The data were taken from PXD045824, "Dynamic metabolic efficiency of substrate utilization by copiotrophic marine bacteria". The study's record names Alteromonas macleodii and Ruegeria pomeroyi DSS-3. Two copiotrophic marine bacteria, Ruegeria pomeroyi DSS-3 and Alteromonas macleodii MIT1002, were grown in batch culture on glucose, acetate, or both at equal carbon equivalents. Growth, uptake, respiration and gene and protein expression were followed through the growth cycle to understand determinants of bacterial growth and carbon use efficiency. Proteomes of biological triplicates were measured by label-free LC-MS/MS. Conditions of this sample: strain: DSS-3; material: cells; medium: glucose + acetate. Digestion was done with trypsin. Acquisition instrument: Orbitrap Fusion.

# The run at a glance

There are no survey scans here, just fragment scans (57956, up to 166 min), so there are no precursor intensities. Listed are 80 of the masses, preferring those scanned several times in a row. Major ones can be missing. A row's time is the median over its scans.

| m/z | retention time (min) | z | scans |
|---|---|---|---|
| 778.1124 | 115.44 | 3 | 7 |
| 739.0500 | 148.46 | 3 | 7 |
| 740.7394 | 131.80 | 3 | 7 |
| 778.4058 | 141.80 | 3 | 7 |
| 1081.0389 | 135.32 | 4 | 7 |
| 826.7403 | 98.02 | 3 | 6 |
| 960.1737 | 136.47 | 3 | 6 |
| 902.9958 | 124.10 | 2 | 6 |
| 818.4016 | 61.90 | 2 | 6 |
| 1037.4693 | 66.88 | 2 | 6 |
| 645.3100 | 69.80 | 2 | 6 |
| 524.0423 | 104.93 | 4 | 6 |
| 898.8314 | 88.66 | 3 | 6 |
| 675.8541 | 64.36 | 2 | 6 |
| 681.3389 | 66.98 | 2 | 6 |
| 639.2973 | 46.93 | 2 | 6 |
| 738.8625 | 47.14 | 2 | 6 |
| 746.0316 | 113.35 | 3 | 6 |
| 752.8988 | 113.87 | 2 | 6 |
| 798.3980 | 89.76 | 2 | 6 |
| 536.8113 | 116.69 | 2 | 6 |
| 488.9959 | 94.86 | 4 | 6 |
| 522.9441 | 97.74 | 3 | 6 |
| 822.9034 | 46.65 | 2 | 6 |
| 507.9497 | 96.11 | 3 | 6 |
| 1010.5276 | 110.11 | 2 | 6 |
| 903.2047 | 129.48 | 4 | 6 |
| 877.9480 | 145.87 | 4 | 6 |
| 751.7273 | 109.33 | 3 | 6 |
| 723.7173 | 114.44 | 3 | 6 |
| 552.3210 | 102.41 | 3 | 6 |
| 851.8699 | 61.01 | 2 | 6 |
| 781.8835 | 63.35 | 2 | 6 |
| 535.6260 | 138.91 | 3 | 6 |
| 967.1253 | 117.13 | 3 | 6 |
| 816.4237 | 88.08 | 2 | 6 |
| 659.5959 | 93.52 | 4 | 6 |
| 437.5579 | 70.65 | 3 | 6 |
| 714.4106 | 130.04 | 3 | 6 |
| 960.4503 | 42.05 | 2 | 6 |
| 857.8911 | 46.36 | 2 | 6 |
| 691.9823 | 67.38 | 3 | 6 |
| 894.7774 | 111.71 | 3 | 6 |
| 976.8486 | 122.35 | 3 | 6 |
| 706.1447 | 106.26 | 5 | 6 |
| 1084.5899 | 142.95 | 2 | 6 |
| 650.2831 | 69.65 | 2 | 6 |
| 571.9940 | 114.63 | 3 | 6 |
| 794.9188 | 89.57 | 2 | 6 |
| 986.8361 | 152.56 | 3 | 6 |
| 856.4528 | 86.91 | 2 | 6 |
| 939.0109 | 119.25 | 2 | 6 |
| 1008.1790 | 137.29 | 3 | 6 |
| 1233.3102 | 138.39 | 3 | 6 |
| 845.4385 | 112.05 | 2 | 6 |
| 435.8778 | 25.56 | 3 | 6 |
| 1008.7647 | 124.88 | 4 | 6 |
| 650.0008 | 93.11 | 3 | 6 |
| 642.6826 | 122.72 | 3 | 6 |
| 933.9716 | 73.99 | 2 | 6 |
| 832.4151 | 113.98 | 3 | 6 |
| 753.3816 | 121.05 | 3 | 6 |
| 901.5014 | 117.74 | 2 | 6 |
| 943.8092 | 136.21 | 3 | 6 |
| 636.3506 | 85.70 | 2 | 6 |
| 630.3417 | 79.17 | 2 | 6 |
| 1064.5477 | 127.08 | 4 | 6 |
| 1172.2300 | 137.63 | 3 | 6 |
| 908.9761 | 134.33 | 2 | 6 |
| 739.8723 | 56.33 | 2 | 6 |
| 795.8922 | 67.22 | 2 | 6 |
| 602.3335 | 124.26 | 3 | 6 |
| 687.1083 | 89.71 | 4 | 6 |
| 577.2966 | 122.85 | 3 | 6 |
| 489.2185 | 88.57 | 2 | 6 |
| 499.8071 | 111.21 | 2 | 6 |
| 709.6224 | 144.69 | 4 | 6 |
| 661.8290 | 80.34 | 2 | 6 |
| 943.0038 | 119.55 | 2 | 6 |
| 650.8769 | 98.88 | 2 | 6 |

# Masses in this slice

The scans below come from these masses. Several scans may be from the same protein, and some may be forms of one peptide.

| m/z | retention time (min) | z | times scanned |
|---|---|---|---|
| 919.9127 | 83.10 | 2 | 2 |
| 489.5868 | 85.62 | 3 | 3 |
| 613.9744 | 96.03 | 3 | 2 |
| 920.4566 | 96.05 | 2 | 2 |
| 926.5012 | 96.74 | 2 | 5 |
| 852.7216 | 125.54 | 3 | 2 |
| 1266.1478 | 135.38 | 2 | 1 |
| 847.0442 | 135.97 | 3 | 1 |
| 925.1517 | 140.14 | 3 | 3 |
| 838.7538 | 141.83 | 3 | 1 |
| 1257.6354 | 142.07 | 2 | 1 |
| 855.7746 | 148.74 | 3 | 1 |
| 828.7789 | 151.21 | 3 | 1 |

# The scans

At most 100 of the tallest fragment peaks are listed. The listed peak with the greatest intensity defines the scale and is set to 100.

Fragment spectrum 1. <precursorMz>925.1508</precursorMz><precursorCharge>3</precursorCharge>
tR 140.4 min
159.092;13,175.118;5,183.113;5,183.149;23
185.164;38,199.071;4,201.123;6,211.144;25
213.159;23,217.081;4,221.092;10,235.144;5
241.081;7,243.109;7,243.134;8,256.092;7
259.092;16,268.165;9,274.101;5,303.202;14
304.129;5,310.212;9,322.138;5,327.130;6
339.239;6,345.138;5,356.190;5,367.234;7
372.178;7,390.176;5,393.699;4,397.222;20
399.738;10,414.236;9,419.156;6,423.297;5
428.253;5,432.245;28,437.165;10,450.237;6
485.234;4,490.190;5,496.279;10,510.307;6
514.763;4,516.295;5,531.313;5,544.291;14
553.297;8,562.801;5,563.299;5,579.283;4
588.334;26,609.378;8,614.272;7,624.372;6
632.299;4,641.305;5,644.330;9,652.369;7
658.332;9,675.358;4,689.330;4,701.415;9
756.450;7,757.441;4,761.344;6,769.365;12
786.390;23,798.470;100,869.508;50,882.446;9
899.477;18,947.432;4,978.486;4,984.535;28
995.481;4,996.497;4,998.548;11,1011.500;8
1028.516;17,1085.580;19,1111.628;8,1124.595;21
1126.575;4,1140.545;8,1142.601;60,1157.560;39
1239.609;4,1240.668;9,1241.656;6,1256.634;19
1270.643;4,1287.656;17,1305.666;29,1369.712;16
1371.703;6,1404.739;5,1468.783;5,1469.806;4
Candidates, best first:
1. IVPLWFNQLEEVYGTDAPLGVEGVK (99%)
What each peak is:
- 159.092: imm(W)
- 183.149: int(PL-CO)
- 185.164: a2
- 199.071: int(TD-H2O)
- 211.144: int(PL)
- 213.159: b2
- 217.081: int(TD)
- 221.092: int(YG)
- 241.081: int(EE-H2O)
- 243.109: int(NQ)
- 243.134: int(LE)
- 256.092: int(GTD-H2O)
- 259.092: int(EE)
- 268.165: int(PLG)
- 274.101: int(GTD)
- 303.202: y3
- 304.129: int(YGT-H2O)
- 310.212: b3
- 322.138: int(YGT)
- 345.138: int(GTDA)
- 356.190: int(NQL)
- 367.234: int(PLGV)
- 372.178: int(LEE)
- 390.176: int(FNQ)
- 397.222: int(PLW)
- 399.738: y8^2+
- 414.236: y4-H2O
- 423.297: b4
- 432.245: y4
- 437.165: int(YGTD)
- 485.234: int(NQLE)
- 496.279: int(PLGVE)
- 531.313: y5
- 544.291: int(PLWF)
- 553.297: int(PLGVEG)
- 562.801: y12-H2O^2+
- 563.299: y12-H2O^2+ isotope
- 588.334: y6
- 609.378: b5
- 644.330: y13-H2O^2+
- 658.332: int(PLWFN)
- 701.415: y7
- 756.450: b6
- 786.390: int(PLWFNQ)
- 798.470: y8
- 869.508: y9
- 984.535: y10
- 998.548: b8
- 1085.580: y11
- 1111.628: b9
- 1124.595: y12-H2O
- 1142.601: y12
- 1240.668: b10
- 1287.656: y13-H2O
- 1305.666: y13
- 1369.712: b11
- 1404.739: y14
- 1468.783: b12

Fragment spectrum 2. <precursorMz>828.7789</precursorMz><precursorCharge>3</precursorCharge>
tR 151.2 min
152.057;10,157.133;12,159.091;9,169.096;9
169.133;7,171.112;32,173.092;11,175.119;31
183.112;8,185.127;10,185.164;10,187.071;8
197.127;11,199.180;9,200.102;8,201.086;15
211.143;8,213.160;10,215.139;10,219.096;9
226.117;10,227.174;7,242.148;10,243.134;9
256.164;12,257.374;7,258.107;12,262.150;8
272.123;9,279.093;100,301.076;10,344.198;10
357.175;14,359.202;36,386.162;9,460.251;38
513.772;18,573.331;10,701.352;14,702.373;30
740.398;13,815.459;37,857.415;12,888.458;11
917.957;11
Candidates, best first:
1. VAADPFVIEDVVTAEILELTPSR (90%)
What each peak is:
- 171.112: b2
- 175.119: y1
- 242.148: b3
- 258.107: int(AAD)
- 262.150: y2
- 344.198: int(PFV)
- 357.175: b4
- 359.202: y3
- 460.251: y4
- 573.331: y5
- 701.352: int(PFVIED)
- 702.373: y6
- 815.459: y7

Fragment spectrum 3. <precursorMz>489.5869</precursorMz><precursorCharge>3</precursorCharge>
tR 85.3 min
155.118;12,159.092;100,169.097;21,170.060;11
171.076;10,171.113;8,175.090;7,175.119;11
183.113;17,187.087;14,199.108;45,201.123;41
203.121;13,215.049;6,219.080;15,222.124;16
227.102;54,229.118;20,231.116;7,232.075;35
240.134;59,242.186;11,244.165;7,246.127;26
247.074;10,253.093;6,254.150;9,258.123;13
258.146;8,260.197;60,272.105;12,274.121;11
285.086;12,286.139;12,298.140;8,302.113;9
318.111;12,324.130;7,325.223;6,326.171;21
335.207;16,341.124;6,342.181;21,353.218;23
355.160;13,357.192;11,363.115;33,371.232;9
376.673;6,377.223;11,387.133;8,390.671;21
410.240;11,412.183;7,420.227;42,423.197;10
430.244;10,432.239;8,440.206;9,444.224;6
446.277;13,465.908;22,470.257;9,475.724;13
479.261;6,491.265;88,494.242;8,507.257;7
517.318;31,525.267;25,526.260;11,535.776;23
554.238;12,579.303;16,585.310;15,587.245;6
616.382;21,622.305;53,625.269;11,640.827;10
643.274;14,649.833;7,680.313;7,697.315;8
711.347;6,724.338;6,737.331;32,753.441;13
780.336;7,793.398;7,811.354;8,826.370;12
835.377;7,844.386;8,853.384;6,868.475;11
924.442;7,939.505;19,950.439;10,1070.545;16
Candidates, best first:
1. APEVMADHVAWLK (99%)
What each peak is:
- 159.092: imm(W)
- 169.097: b2
- 242.186: y2-H2O
- 260.197: y2
- 298.140: b3
- 318.111: int(MAD)
- 324.130: int(ADH)
- 326.171: int(PEV)
- 357.192: int(VAW)
- 377.223: y6^2+
- 423.197: int(ADHV)
- 446.277: y3
- 465.908: y12^3+
- 470.257: y8^2+
- 475.724: b9^2+
- 517.318: y4
- 535.776: y9^2+
- 585.310: y10^2+
- 616.382: y5
- 640.827: y11-H2O^2+
- 643.274: int(PEVMAD)
- 649.833: y11^2+
- 753.441: y6
- 868.475: y7
- 939.505: y8
- 950.439: b9
- 1070.545: y9
Another precursor seems to contribute: EKIGDWDMAC[Carbamidomethyl]IK/3 at m/z 489.23, with b2 258.146, b3 371.232, y3 420.227, y4 491.265, y5 622.305, y6 737.331, b7 844.386

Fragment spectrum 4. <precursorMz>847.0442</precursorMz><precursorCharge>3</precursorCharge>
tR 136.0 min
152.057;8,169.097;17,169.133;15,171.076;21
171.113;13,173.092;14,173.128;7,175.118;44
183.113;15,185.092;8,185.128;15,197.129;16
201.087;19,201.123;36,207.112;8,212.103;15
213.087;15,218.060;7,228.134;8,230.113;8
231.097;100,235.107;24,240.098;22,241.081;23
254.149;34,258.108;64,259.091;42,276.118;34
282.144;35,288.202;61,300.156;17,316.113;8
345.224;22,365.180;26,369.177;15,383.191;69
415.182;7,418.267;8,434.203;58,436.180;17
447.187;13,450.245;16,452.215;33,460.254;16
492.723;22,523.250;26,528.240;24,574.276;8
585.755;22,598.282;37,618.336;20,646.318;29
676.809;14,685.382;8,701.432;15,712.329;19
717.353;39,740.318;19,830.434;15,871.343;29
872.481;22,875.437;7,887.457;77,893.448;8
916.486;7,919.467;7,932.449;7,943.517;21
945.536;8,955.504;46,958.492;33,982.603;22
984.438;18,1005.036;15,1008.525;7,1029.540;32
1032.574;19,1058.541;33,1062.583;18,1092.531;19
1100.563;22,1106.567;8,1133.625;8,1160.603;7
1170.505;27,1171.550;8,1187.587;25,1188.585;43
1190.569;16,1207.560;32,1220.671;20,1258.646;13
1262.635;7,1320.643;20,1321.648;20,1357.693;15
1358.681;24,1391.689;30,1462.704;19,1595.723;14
Candidates, best first:
1. [Gln->pyro-Glu]-QAVTSAGMGC[Carbamidomethyl]MAALDAERFLAEQE (90%)
What each peak is:
- 254.149: a3
- 258.108: y2-H2O
- 259.091: y2-NH3
- 276.118: y2
- 282.144: b3
- 300.156: int(ALD)
- 316.113: int(DAE)
- 365.180: b4-H2O
- 383.191: b4
- 452.215: b5-H2O
- 523.250: b6-H2O
- 598.282: b7
- 875.437: y7-NH3
- 1092.531: y9
- 1170.505: y22-NH3^2+
- 1207.560: y10
- 1320.643: y11
- 1321.648: y11 isotope
- 1391.689: y12
- 1462.704: y13
Another precursor seems to contribute: FSVGLEDAGDLLADLR/2 at m/z 845.93, with y1 175.118, b2 235.107, y2 288.202, y8 872.481, y9 943.517, y10 1058.541, y11 1187.587, y13 1357.693

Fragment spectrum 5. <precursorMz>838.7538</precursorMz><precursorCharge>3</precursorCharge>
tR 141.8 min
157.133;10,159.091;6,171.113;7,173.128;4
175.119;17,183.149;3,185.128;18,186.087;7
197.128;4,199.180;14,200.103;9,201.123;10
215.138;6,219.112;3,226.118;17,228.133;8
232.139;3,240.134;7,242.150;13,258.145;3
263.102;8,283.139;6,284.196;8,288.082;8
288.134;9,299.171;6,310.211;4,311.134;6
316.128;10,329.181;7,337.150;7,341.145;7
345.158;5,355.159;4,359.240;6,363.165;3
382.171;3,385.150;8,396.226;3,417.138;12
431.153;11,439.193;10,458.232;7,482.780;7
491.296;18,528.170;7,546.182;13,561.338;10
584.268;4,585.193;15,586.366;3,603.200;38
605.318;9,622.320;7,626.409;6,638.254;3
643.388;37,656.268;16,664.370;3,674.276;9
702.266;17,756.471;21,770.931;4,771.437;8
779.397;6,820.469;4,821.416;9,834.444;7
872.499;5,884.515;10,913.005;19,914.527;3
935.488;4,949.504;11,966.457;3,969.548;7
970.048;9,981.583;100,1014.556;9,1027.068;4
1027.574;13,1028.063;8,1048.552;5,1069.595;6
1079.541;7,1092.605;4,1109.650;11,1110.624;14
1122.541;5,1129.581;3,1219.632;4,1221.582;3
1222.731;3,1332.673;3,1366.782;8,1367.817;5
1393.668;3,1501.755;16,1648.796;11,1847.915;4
Candidates, best first:
1. [Gln->pyro-Glu]-QGFDDGVFDLAGSLQPQLGGGILAR (90%)
What each peak is:
- 175.119: y1
- 228.133: int(LGG)
- 240.134: int(GSL-H2O)
- 242.150: int(LAG)
- 258.145: int(GSL)
- 284.196: int(GIL)
- 288.082: int(DDG)
- 288.134: a3
- 299.171: int(QLG)
- 316.128: b3
- 329.181: int(SLQ)
- 359.240: y3
- 396.226: int(PQLG)
- 431.153: b4
- 482.780: y10-NH3^2+
- 491.296: y10^2+
- 528.170: b5-H2O
- 546.182: b5
- 585.193: b6-H2O
- 586.366: y6
- 603.200: b6
- 643.388: y7
- 674.276: a7
- 702.266: b7
- 756.471: y8
- 981.583: y10
- 1092.605: y11-NH3
- 1109.650: y11
- 1222.731: y12
- 1366.782: y14

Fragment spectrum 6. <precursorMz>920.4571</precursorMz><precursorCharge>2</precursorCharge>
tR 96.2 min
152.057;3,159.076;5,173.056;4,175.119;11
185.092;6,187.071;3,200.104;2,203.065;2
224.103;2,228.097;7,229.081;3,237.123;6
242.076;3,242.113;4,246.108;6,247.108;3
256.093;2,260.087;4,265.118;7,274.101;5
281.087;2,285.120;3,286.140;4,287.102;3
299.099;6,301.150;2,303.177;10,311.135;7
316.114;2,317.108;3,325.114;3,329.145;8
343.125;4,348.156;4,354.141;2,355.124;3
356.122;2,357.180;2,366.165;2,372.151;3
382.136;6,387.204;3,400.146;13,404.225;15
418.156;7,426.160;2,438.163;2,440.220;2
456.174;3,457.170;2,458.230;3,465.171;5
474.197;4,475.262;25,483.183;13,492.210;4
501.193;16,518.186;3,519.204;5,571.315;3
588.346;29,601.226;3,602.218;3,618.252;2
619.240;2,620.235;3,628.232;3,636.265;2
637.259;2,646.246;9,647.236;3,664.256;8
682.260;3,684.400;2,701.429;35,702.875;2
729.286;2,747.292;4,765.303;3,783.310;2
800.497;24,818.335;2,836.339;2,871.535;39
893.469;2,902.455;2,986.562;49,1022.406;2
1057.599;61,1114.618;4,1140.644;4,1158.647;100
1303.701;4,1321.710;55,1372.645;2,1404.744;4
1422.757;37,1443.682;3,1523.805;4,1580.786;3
Candidates, best first:
1. GDSGTTYTADAVILATGAR (99%)
What each peak is:
- 159.076: int(GT)
- 173.056: b2
- 175.119: y1
- 187.071: int(AD)
- 203.065: int(DS)
- 228.097: int(SGT-H2O)
- 237.123: int(TY-CO)
- 242.076: b3-H2O
- 246.108: int(SGT)
- 247.108: int(TY-H2O)
- 260.087: b3
- 265.118: int(TY)
- 286.140: int(DAV)
- 299.099: b4-H2O
- 301.150: int(ATGA)
- 303.177: y3
- 317.108: b4
- 348.156: int(TTY-H2O)
- 366.165: int(TTY)
- 400.146: b5-H2O
- 404.225: y4
- 418.156: b5
- 475.262: y5
- 501.193: b6-H2O
- 519.204: b6
- 571.315: y6-NH3
- 588.346: y6
- 664.256: b7-H2O
- 684.400: y7-NH3
- 701.429: y7
- 702.875: y14-H2O^2+
- 765.303: b8-H2O
- 783.310: b8
- 800.497: y8
- 836.339: b9-H2O
- 871.535: y9
- 986.562: y10
- 1022.406: b11-H2O
- 1057.599: y11
- 1140.644: y12-H2O
- 1158.647: y12
- 1303.701: y13-H2O
- 1321.710: y13
- 1404.744: y14-H2O
- 1422.757: y14
- 1523.805: y15

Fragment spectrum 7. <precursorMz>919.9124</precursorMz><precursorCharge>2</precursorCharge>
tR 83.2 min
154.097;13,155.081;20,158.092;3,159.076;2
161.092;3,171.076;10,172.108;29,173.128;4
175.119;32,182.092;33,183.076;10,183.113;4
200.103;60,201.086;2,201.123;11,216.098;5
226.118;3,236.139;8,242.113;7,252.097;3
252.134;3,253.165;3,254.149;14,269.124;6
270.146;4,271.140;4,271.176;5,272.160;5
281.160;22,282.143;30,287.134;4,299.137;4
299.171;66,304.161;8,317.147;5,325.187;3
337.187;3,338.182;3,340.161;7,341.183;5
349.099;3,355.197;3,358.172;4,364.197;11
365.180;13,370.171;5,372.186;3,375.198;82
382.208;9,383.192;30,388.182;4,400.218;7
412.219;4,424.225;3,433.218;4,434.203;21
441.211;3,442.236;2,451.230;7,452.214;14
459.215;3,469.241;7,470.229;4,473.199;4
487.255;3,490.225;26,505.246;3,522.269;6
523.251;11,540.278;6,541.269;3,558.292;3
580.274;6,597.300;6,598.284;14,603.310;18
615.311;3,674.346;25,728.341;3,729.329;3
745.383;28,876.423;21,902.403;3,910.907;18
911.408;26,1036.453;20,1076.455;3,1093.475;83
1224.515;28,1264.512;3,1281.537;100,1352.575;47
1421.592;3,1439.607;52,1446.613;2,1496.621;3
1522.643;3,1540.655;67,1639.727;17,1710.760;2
Candidates, best first:
1. QAVTSAGMGC[Carbamidomethyl]MAALDAER (99%)
What each peak is:
- 158.092: y1-NH3
- 159.076: int(SA)
- 172.108: a2
- 173.128: int(VT-CO)
- 175.119: y1
- 182.092: b2-H2O
- 183.076: b2-NH3
- 183.113: int(VT-H2O)
- 200.103: b2
- 201.086: int(AE)
- 201.123: int(VT)
- 216.098: int(SAG)
- 254.149: int(AVT-H2O)
- 271.176: a3
- 272.160: int(AVT)
- 281.160: b3-H2O
- 282.143: b3-NH3
- 287.134: y2-NH3
- 299.171: b3
- 304.161: y2
- 317.147: int(TSAG)
- 349.099: int(MGC[Carbamidomethyl])
- 358.172: y3-NH3
- 375.198: y3
- 382.208: b4-H2O
- 383.192: b4-NH3
- 400.218: b4
- 469.241: b5-H2O
- 470.229: b5-NH3
- 473.199: y4-NH3
- 487.255: b5
- 490.225: y4
- 540.278: b6-H2O
- 558.292: b6
- 597.300: b7-H2O
- 598.284: b7-NH3
- 603.310: y5
- 615.311: b7
- 674.346: y6
- 728.341: b8-H2O
- 729.329: b8-NH3
- 745.383: y7
- 876.423: y8
- 910.907: precursor-H2O^2+
- 911.408: precursor-NH3^2+
- 1036.453: y9
- 1076.455: y10-NH3
- 1093.475: y10
- 1224.515: y11
- 1264.512: y12-NH3
- 1281.537: y12
- 1352.575: y13
- 1421.592: y14-H2O
- 1439.607: y14
- 1446.613: b15-H2O
- 1522.643: y15-H2O
- 1540.655: y15
- 1639.727: y16
- 1710.760: y17

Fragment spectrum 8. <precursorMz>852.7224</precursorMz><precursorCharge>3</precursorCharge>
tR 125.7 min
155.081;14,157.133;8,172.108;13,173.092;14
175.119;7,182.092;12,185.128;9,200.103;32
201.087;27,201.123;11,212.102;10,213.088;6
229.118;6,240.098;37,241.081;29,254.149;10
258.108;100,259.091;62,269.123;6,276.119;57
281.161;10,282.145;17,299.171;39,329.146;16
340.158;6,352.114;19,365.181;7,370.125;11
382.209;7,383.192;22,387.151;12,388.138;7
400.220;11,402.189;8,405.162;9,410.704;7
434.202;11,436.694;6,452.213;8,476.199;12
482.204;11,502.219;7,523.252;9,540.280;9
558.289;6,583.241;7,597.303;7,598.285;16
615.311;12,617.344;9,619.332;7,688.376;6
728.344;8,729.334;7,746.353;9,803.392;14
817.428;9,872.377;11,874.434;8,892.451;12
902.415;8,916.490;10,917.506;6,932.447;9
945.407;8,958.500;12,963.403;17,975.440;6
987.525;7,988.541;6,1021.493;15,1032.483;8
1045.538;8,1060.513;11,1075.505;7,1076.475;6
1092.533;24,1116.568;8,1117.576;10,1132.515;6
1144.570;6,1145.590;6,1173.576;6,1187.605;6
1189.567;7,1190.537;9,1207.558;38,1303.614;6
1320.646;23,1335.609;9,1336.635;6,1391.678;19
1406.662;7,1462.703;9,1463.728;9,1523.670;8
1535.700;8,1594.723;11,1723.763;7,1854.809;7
Against scan 4, this peptide measures about 17.03 Da heavier. The peaks in common include scan 4's y2, y9, y10, y11 and y12. Shifted by that mass: scan 4's b3 to 299.171, b4 to 400.220, b7 to 615.311.
Candidates, best first:
1. QAVTSAGMGC[Carbamidomethyl]MAALDAERFLAEQE (99%)
What each peak is:
- 157.133: int(AL-CO)
- 172.108: a2
- 173.092: int(AE-CO)
- 182.092: b2-H2O
- 185.128: int(AL)
- 200.103: b2
- 201.087: int(AE)
- 201.123: int(VT)
- 229.118: int(LD)
- 258.108: y2-H2O
- 259.091: y2-NH3
- 276.119: y2
- 281.161: b3-H2O
- 282.145: b3-NH3
- 299.171: b3
- 329.146: int(AEQ)
- 382.209: b4-H2O
- 383.192: b4-NH3
- 387.151: y3-H2O
- 388.138: y3-NH3
- 400.220: b4
- 405.162: y3
- 476.199: y4
- 540.280: b6-H2O
- 558.289: b6
- 597.303: b7-H2O
- 598.285: b7-NH3
- 615.311: b7
- 728.344: b8-H2O
- 746.353: b8
- 874.434: y7-H2O
- 892.451: y7
- 963.403: b10
- 975.440: b19-H2O^2+
- 1021.493: y8
- 1075.505: y9-NH3
- 1092.533: y9
- 1132.515: b22-NH3^2+
- 1190.537: y10-NH3
- 1207.558: y10
- 1303.614: y11-NH3
- 1320.646: y11
- 1391.678: y12

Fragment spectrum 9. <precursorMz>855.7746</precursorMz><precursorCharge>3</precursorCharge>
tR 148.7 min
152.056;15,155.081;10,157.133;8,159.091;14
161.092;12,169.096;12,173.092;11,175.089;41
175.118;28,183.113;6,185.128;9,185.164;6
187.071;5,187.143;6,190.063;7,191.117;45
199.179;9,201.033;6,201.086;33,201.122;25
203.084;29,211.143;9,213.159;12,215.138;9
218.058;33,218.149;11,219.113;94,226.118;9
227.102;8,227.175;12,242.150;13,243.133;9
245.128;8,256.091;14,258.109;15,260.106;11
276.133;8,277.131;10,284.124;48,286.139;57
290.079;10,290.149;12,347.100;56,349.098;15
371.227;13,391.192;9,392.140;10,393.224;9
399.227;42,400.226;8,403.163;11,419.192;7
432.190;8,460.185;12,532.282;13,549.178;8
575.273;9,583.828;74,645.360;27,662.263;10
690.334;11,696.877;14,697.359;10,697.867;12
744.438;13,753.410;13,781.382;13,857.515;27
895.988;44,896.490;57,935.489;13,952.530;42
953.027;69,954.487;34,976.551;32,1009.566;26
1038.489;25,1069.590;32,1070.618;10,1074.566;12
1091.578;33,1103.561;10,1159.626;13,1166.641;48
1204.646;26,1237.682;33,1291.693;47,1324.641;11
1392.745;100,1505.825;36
Candidates, best first:
1. AMGC[Carbamidomethyl]EIIGDIITSLDTSARPFVAK (99%)
What each peak is:
- 175.089: a2
- 201.122: y2-NH3
- 203.084: b2
- 218.149: y2
- 260.106: b3
- 286.139: int(IGD)
- 347.100: int(GC[Carbamidomethyl]E)
- 349.098: int(MGC[Carbamidomethyl])
- 403.163: int(C[Carbamidomethyl]EI)
- 460.185: int(GC[Carbamidomethyl]EI)
- 549.178: b5
- 662.263: b6
- 696.877: y13^2+
- 753.410: y14^2+
- 895.988: y17^2+
- 896.490: y17^2+ isotope
- 952.530: y18^2+
- 953.027: y18^2+ isotope
- 976.551: y9
- 1074.566: y10-NH3
- 1091.578: y10
- 1204.646: y11
- 1291.693: y12
- 1392.745: y13
- 1505.825: y14
Another precursor seems to contribute: FAAEGSPADC[Carbamidomethyl]VLAGLHDVMKDAPPDLVLSGVNR/4 at m/z 856.17, with y1 175.118, b2 219.113, b3 290.149, b4 419.192, y5 532.282, y7 744.438, y8 857.515, y10 1069.590, y12 1237.682

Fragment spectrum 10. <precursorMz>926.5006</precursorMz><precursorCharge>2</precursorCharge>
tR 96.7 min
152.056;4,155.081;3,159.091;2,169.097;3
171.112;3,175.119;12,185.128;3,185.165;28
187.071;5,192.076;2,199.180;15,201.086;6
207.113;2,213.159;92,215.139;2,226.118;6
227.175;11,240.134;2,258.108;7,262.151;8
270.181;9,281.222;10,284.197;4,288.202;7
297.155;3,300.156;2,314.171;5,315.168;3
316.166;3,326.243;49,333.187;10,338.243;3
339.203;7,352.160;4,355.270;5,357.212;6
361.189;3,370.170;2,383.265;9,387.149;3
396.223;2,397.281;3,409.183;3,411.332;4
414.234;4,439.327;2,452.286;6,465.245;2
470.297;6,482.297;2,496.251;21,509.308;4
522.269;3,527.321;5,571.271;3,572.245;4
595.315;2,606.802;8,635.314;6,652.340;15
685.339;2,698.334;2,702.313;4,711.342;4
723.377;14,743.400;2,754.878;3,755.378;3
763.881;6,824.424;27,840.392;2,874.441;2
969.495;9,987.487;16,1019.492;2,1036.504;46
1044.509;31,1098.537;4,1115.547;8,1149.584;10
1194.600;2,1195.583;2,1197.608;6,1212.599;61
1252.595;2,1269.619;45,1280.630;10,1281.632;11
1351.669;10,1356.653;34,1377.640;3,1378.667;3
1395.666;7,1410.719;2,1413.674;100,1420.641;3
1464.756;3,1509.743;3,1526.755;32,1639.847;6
Candidates, best first:
1. VLIIGSGPAGYTAGVYASR (99%)
What each peak is:
- 155.081: int(GP)
- 169.097: int(PA)
- 171.112: int(IG)
- 175.119: y1
- 185.165: a2
- 199.180: int(LI-CO)
- 213.159: b2
- 226.118: int(GPA)
- 227.175: int(LI)
- 262.151: y2
- 284.197: int(IIG)
- 315.168: int(IGSG)
- 326.243: b3
- 333.187: y3
- 397.281: int(LIIG)
- 411.332: a4
- 439.327: b4
- 496.251: y4
- 595.315: y5
- 606.802: y12^2+
- 635.314: y13^2+
- 652.340: y6
- 698.334: y15-H2O^2+
- 723.377: y7
- 754.878: y16-H2O^2+
- 763.881: y16^2+
- 824.424: y8
- 987.487: y9
- 1044.509: y10
- 1115.547: y11
- 1212.599: y12
- 1252.595: y13-NH3
- 1269.619: y13
- 1356.653: y14
- 1395.666: y15-H2O
- 1413.674: y15
- 1509.743: y16-NH3
- 1526.755: y16
- 1639.847: y17
Another precursor seems to contribute: AANWNVVEPGDTVPDLR/2 at m/z 926.96, with y2 288.202, b7 755.378, y9 969.495, y10 1098.537, y11 1197.608, y13 1410.719

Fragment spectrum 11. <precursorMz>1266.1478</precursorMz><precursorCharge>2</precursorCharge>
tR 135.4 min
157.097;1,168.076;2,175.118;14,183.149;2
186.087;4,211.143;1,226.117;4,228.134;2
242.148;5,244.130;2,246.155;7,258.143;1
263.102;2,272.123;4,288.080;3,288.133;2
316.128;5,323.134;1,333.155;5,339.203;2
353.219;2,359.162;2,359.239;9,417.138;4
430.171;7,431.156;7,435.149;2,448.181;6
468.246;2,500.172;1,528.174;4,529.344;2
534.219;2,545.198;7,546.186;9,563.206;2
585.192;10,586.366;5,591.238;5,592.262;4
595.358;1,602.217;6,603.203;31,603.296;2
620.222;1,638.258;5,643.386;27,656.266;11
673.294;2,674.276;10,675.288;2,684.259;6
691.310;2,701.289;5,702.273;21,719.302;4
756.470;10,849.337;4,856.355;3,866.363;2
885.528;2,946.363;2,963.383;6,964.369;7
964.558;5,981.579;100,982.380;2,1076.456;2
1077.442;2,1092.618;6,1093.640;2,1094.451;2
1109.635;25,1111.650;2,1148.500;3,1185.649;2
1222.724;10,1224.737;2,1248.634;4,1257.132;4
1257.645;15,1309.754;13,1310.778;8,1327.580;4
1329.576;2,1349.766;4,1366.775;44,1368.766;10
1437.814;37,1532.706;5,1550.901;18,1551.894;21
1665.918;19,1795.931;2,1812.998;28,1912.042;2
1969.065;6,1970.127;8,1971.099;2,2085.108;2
Relative to scan 5, the neutral mass is about 17.04 Da heavier. Recurring here: that scan's y3, y6, y7, y8, y10, y11, y12 and y14. Shifted by that mass: that scan's b7 to 719.302.
Candidates, best first:
1. QGFDDGVFDLAGSLQPQLGGGILAR (99%)
What each peak is:
- 157.097: int(GV)
- 168.076: b2-H2O
- 175.118: y1
- 186.087: b2
- 226.117: int(QP)
- 228.134: int(LGG)
- 242.148: int(LQ)
- 246.155: y2
- 258.143: int(GSL)
- 263.102: int(FD)
- 272.123: int(DGV)
- 288.080: int(DDG)
- 316.128: b3-NH3
- 333.155: b3
- 339.203: int(LQP)
- 359.239: y3
- 430.171: b4-H2O
- 431.156: b4-NH3
- 435.149: int(GFDD)
- 448.181: b4
- 529.344: y5
- 545.198: b5-H2O
- 546.186: b5-NH3
- 563.206: b5
- 586.366: y6
- 602.217: b6-H2O
- 603.203: b6-NH3
- 620.222: b6
- 643.386: y7
- 701.289: b7-H2O
- 702.273: b7-NH3
- 719.302: b7
- 756.470: y8
- 849.337: b8-NH3
- 866.363: b8
- 963.383: b9-H2O
- 964.369: b9-NH3
- 964.558: y10-NH3
- 981.579: y10
- 1076.456: b10-H2O
- 1077.442: b10-NH3
- 1092.618: y11-NH3
- 1109.635: y11
- 1222.724: y12
- 1257.132: precursor-H2O^2+
- 1309.754: y13
- 1366.775: y14
- 1437.814: y15
- 1532.706: b15-H2O
- 1550.901: y16
- 1551.894: y16 isotope
- 1665.918: y17
- 1812.998: y18
- 1912.042: y19
- 1969.065: y20

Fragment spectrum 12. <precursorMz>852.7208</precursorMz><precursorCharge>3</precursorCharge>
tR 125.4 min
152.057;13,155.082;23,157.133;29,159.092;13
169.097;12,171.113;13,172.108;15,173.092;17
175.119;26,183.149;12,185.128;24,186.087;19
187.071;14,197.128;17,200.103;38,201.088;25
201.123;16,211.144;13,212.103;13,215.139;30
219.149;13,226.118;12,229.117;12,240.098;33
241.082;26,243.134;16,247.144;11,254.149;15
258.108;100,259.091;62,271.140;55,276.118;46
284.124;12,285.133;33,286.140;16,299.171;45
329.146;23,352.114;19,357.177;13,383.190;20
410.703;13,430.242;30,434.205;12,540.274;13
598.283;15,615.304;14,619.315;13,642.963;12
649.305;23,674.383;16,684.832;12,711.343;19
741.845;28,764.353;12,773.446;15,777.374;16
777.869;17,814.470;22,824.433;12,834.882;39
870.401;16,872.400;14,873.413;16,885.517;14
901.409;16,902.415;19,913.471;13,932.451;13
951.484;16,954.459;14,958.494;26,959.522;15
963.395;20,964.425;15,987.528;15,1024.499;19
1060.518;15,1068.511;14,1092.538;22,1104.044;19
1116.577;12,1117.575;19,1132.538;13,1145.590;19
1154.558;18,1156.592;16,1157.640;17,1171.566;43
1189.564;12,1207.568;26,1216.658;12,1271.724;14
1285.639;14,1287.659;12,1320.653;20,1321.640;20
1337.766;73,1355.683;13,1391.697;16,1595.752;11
Same precursor as scan 8 and at about the same time. Recurring here: scan 8's b3, b7, b10, y2, y9, y10, y11 and y12.
Candidates, best first:
1. QAVTSAGMGC[Carbamidomethyl]MAALDAERFLAEQE (90%)
What each peak is:
- 172.108: a2
- 200.103: b2
- 258.108: y2-H2O
- 259.091: y2-NH3
- 276.118: y2
- 299.171: b3
- 329.146: int(AEQ)
- 383.190: b4-NH3
- 540.274: b6-H2O
- 598.283: b7-NH3
- 615.304: b7
- 963.395: b10
- 1092.538: y9
- 1189.564: y10-H2O
- 1207.568: y10
- 1320.653: y11
- 1391.697: y12

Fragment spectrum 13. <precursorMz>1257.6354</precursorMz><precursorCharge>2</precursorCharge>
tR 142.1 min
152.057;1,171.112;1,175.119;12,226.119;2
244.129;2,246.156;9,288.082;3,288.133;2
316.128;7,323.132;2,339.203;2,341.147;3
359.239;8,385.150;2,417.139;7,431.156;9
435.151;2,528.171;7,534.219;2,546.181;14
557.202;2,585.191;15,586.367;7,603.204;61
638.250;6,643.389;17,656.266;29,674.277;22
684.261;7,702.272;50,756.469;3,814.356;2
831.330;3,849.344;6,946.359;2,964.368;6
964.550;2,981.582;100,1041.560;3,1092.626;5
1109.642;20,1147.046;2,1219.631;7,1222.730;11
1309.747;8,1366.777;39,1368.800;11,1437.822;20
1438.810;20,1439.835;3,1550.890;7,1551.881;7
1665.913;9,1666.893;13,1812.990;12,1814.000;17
Same neutral mass as scan 5, at another charge and at about the same time. Recurring here: scan 5's y3, y6, y7, y8, y10, y11, y12 and y14.
Candidates, best first:
1. [Gln->pyro-Glu]-QGFDDGVFDLAGSLQPQLGGGILAR (99%)
What each peak is:
- 171.112: int(LG)
- 175.119: y1
- 226.119: int(QP)
- 246.156: y2
- 288.082: int(DDG)
- 288.133: a3
- 316.128: b3
- 339.203: int(LQP)
- 359.239: y3
- 431.156: b4
- 435.151: int(GFDD)
- 528.171: b5-H2O
- 546.181: b5
- 585.191: b6-H2O
- 586.367: y6
- 603.204: b6
- 643.389: y7
- 674.277: a7
- 684.261: b7-H2O
- 702.272: b7
- 756.469: y8
- 831.330: b8-H2O
- 849.344: b8
- 946.359: b9-H2O
- 964.368: b9
- 964.550: y10-NH3
- 981.582: y10
- 1092.626: y11-NH3
- 1109.642: y11
- 1222.730: y12
- 1309.747: y13
- 1366.777: y14
- 1437.822: y15
- 1550.890: y16
- 1551.881: y16 isotope
- 1665.913: y17
- 1812.990: y18
- 1814.000: y18 isotope

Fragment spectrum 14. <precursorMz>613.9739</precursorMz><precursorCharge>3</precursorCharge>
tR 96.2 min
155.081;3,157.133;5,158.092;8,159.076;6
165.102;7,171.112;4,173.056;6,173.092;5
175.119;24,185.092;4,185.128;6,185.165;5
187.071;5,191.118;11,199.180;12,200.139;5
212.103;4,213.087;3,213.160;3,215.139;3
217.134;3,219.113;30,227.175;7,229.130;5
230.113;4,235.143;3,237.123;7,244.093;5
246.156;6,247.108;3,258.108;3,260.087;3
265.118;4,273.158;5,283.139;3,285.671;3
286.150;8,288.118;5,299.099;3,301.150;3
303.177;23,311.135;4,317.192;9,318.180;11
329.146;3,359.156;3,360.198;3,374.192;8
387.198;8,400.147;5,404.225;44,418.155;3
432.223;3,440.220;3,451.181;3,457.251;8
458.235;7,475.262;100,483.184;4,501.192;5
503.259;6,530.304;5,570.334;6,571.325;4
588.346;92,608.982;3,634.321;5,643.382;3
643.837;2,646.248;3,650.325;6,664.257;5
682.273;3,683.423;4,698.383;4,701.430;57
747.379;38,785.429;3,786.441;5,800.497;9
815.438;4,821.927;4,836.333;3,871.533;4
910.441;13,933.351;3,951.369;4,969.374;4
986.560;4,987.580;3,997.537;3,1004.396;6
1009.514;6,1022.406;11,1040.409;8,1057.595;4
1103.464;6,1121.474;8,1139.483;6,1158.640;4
The same neutral mass as scan 6, in a different charge state and at about the same time. The peaks in common include scan 6's y5, y6, y7, y8, y9, y10, y11 and y12.
Candidates, best first:
1. GDSGTTYTADAVILATGAR (99%)
What each peak is:
- 155.081: int(TA-H2O)
- 157.133: int(LA-CO)
- 158.092: y1-NH3
- 159.076: int(GT)
- 171.112: int(AV)
- 173.056: b2
- 173.092: int(TA)
- 175.119: y1
- 185.128: int(LA)
- 185.165: int(VI-CO)
- 187.071: int(AD)
- 199.180: int(IL-CO)
- 212.103: int(ATG-H2O)
- 213.160: int(VI)
- 227.175: int(IL)
- 229.130: y2-NH3
- 230.113: int(ATG)
- 237.123: int(TY-CO)
- 246.156: y2
- 247.108: int(TY-H2O)
- 258.108: int(ADA)
- 260.087: b3
- 265.118: int(TY)
- 285.671: y6-H2O^2+
- 286.150: y3-NH3
- 288.118: int(TAD)
- 299.099: b4-H2O
- 301.150: int(ATGA)
- 303.177: y3
- 359.156: int(TADA)
- 387.198: y4-NH3
- 400.147: b5-H2O
- 404.225: y4
- 418.155: b5
- 451.181: int(YTAD)
- 457.251: y5-H2O
- 458.235: y5-NH3
- 475.262: y5
- 501.192: b6-H2O
- 570.334: y6-H2O
- 588.346: y6
- 664.257: b7-H2O
- 682.273: b7
- 683.423: y7-H2O
- 701.430: y7
- 800.497: y8
- 836.333: b9-H2O
- 871.533: y9
- 951.369: b10-H2O
- 969.374: b10
- 986.560: y10
- 1022.406: b11-H2O
- 1040.409: b11
- 1057.595: y11
- 1121.474: b12-H2O
- 1139.483: b12
- 1158.640: y12

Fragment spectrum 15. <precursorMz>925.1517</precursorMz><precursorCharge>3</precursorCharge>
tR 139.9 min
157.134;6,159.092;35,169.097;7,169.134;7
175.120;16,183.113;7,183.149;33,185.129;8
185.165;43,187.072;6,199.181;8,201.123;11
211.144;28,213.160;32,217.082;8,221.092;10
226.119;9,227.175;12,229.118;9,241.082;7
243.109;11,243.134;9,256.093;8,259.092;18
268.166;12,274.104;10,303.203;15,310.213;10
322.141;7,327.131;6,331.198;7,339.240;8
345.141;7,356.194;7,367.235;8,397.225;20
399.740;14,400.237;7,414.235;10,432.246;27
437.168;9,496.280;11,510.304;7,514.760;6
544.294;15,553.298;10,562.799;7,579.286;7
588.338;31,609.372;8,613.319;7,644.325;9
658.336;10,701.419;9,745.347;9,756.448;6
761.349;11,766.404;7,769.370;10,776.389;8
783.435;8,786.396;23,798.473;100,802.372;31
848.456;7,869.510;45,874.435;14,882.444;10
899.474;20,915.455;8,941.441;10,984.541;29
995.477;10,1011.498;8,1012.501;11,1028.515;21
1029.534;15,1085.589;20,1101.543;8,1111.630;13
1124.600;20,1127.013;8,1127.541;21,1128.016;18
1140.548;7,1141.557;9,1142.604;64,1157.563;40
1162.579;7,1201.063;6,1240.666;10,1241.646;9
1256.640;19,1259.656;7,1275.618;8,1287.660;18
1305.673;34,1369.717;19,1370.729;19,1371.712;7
Same precursor as scan 1. Shared peaks include that scan's y7, y8, y8^2+, y9, y10, y11, y12 and y13.
Candidates, best first:
1. IVPLWFNQLEEVYGTDAPLGVEGVK (99%)
What each peak is:
- 159.092: imm(W)
- 169.097: int(AP)
- 183.149: int(PL-CO)
- 185.165: a2
- 187.072: int(DA)
- 201.123: int(EV-CO)
- 211.144: int(PL)
- 213.160: b2
- 217.082: int(TD)
- 221.092: int(YG)
- 229.118: int(EV)
- 241.082: int(EE-H2O)
- 243.109: int(NQ)
- 243.134: int(LE)
- 256.093: int(GTD-H2O)
- 259.092: int(EE)
- 268.166: int(PLG)
- 274.104: int(GTD)
- 303.203: y3
- 310.213: b3
- 322.141: int(YGT)
- 345.141: int(GTDA)
- 356.194: int(NQL)
- 367.235: int(PLGV)
- 397.225: int(PLW)
- 399.740: y8^2+
- 414.235: y4-H2O
- 432.246: y4
- 437.168: int(YGTD)
- 496.280: int(PLGVE)
- 544.294: int(PLWF)
- 553.298: int(PLGVEG)
- 562.799: y12-H2O^2+
- 588.338: y6
- 609.372: b5
- 658.336: int(PLWFN)
- 701.419: y7
- 756.448: b6
- 786.396: int(PLWFNQ)
- 798.473: y8
- 869.510: y9
- 984.541: y10
- 1085.589: y11
- 1111.630: b9
- 1124.600: y12-H2O
- 1142.604: y12
- 1240.666: b10
- 1287.660: y13-H2O
- 1305.673: y13
- 1369.717: b11
- 1370.729: b11 isotope

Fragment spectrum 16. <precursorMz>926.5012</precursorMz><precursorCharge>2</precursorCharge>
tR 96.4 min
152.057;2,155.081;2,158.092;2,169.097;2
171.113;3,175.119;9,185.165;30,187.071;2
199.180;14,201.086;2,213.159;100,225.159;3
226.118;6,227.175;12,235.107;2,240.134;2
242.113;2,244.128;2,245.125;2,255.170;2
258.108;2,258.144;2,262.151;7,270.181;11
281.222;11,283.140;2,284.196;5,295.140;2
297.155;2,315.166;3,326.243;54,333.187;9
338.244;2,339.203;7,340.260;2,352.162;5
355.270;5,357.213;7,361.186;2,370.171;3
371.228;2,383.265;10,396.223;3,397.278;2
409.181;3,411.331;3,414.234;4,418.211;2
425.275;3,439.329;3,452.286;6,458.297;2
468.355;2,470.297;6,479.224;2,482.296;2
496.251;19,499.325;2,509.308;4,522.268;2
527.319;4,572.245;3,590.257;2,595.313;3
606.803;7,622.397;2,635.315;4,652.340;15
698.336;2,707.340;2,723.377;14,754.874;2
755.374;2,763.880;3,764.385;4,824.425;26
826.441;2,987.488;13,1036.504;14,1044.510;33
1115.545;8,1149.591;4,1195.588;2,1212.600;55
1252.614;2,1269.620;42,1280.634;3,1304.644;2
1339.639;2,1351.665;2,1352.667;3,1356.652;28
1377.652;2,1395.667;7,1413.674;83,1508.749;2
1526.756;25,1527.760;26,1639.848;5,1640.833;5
The same precursor as scan 10 and at about the same time. The peaks in common include scan 10's y12^2+, y13, y13^2+, y14, y15, y16, y16^2+ and y17.
Candidates, best first:
1. VLIIGSGPAGYTAGVYASR (99%)
What each peak is:
- 155.081: int(GP)
- 158.092: y1-NH3
- 169.097: int(PA)
- 171.113: int(IG)
- 175.119: y1
- 185.165: a2
- 199.180: int(LI-CO)
- 213.159: b2
- 226.118: int(GPA)
- 227.175: int(LI)
- 235.107: int(YA)
- 240.134: int(IGS-H2O)
- 242.113: int(SGP)
- 245.125: y2-NH3
- 258.144: int(IGS)
- 262.151: y2
- 283.140: int(GPAG)
- 284.196: int(IIG)
- 315.166: int(IGSG)
- 326.243: b3
- 333.187: y3
- 340.260: int(LII)
- 371.228: int(IIGS)
- 397.278: int(LIIG)
- 411.331: a4
- 439.329: b4
- 479.224: y4-NH3
- 496.251: y4
- 595.313: y5
- 606.803: y12^2+
- 622.397: b7-H2O
- 635.315: y13^2+
- 652.340: y6
- 698.336: y15-H2O^2+
- 707.340: y15^2+
- 723.377: y7
- 754.874: y16-H2O^2+
- 755.374: y16-NH3^2+
- 763.880: y16^2+
- 764.385: y16^2+ isotope
- 824.425: y8
- 987.488: y9
- 1044.510: y10
- 1115.545: y11
- 1212.600: y12
- 1269.620: y13
- 1356.652: y14
- 1395.667: y15-H2O
- 1413.674: y15
- 1508.749: y16-H2O
- 1526.756: y16
- 1527.760: y16 isotope
- 1639.848: y17

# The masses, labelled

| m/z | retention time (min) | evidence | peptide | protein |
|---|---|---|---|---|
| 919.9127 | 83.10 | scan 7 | QAVTSAGMGC[Carbamidomethyl]MAALDAER | trxB |
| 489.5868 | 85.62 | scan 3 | APEVMADHVAWLK | YCII-related domain-containing protein (Q5LS68) |
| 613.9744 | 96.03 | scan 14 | GDSGTTYTADAVILATGAR | trxB |
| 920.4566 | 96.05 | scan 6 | GDSGTTYTADAVILATGAR | trxB |
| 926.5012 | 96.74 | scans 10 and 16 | VLIIGSGPAGYTAGVYASR | trxB |
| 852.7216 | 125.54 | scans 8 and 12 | QAVTSAGMGC[Carbamidomethyl]MAALDAERFLAEQE | trxB |
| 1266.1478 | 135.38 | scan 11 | QGFDDGVFDLAGSLQPQLGGGILAR | YCII-related domain-containing protein (Q5LS68) |
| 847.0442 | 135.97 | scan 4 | [Gln->pyro-Glu]-QAVTSAGMGC[Carbamidomethyl]MAALDAERFLAEQE | trxB |
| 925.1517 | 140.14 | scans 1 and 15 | IVPLWFNQLEEVYGTDAPLGVEGVK | trxB |
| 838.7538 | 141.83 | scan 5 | [Gln->pyro-Glu]-QGFDDGVFDLAGSLQPQLGGGILAR | YCII-related domain-containing protein (Q5LS68) |
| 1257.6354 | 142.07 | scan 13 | [Gln->pyro-Glu]-QGFDDGVFDLAGSLQPQLGGGILAR | YCII-related domain-containing protein (Q5LS68) |
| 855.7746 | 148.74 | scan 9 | AMGC[Carbamidomethyl]EIIGDIITSLDTSARPFVAK | trxB |
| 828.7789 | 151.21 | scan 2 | VAADPFVIEDVVTAEILELTPSR | YCII-related domain-containing protein (Q5LS68) |

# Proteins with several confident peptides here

- Scans 1, 4, 6, 7, 8, 9, 10, 12, 14, 15 and 16: 6 peptides of Thioredoxin reductase (trxB, Q5LUZ9). These scans cover residues 9-27, 74-116, 197-221 and 290-313 of its 313 residues.
- Scans 2, 3, 5, 11 and 13: 3 peptides of YCII-related domain-containing protein (SPO1901, Q5LS68). These scans cover residues 15-52 and 63-85 of its 99 residues.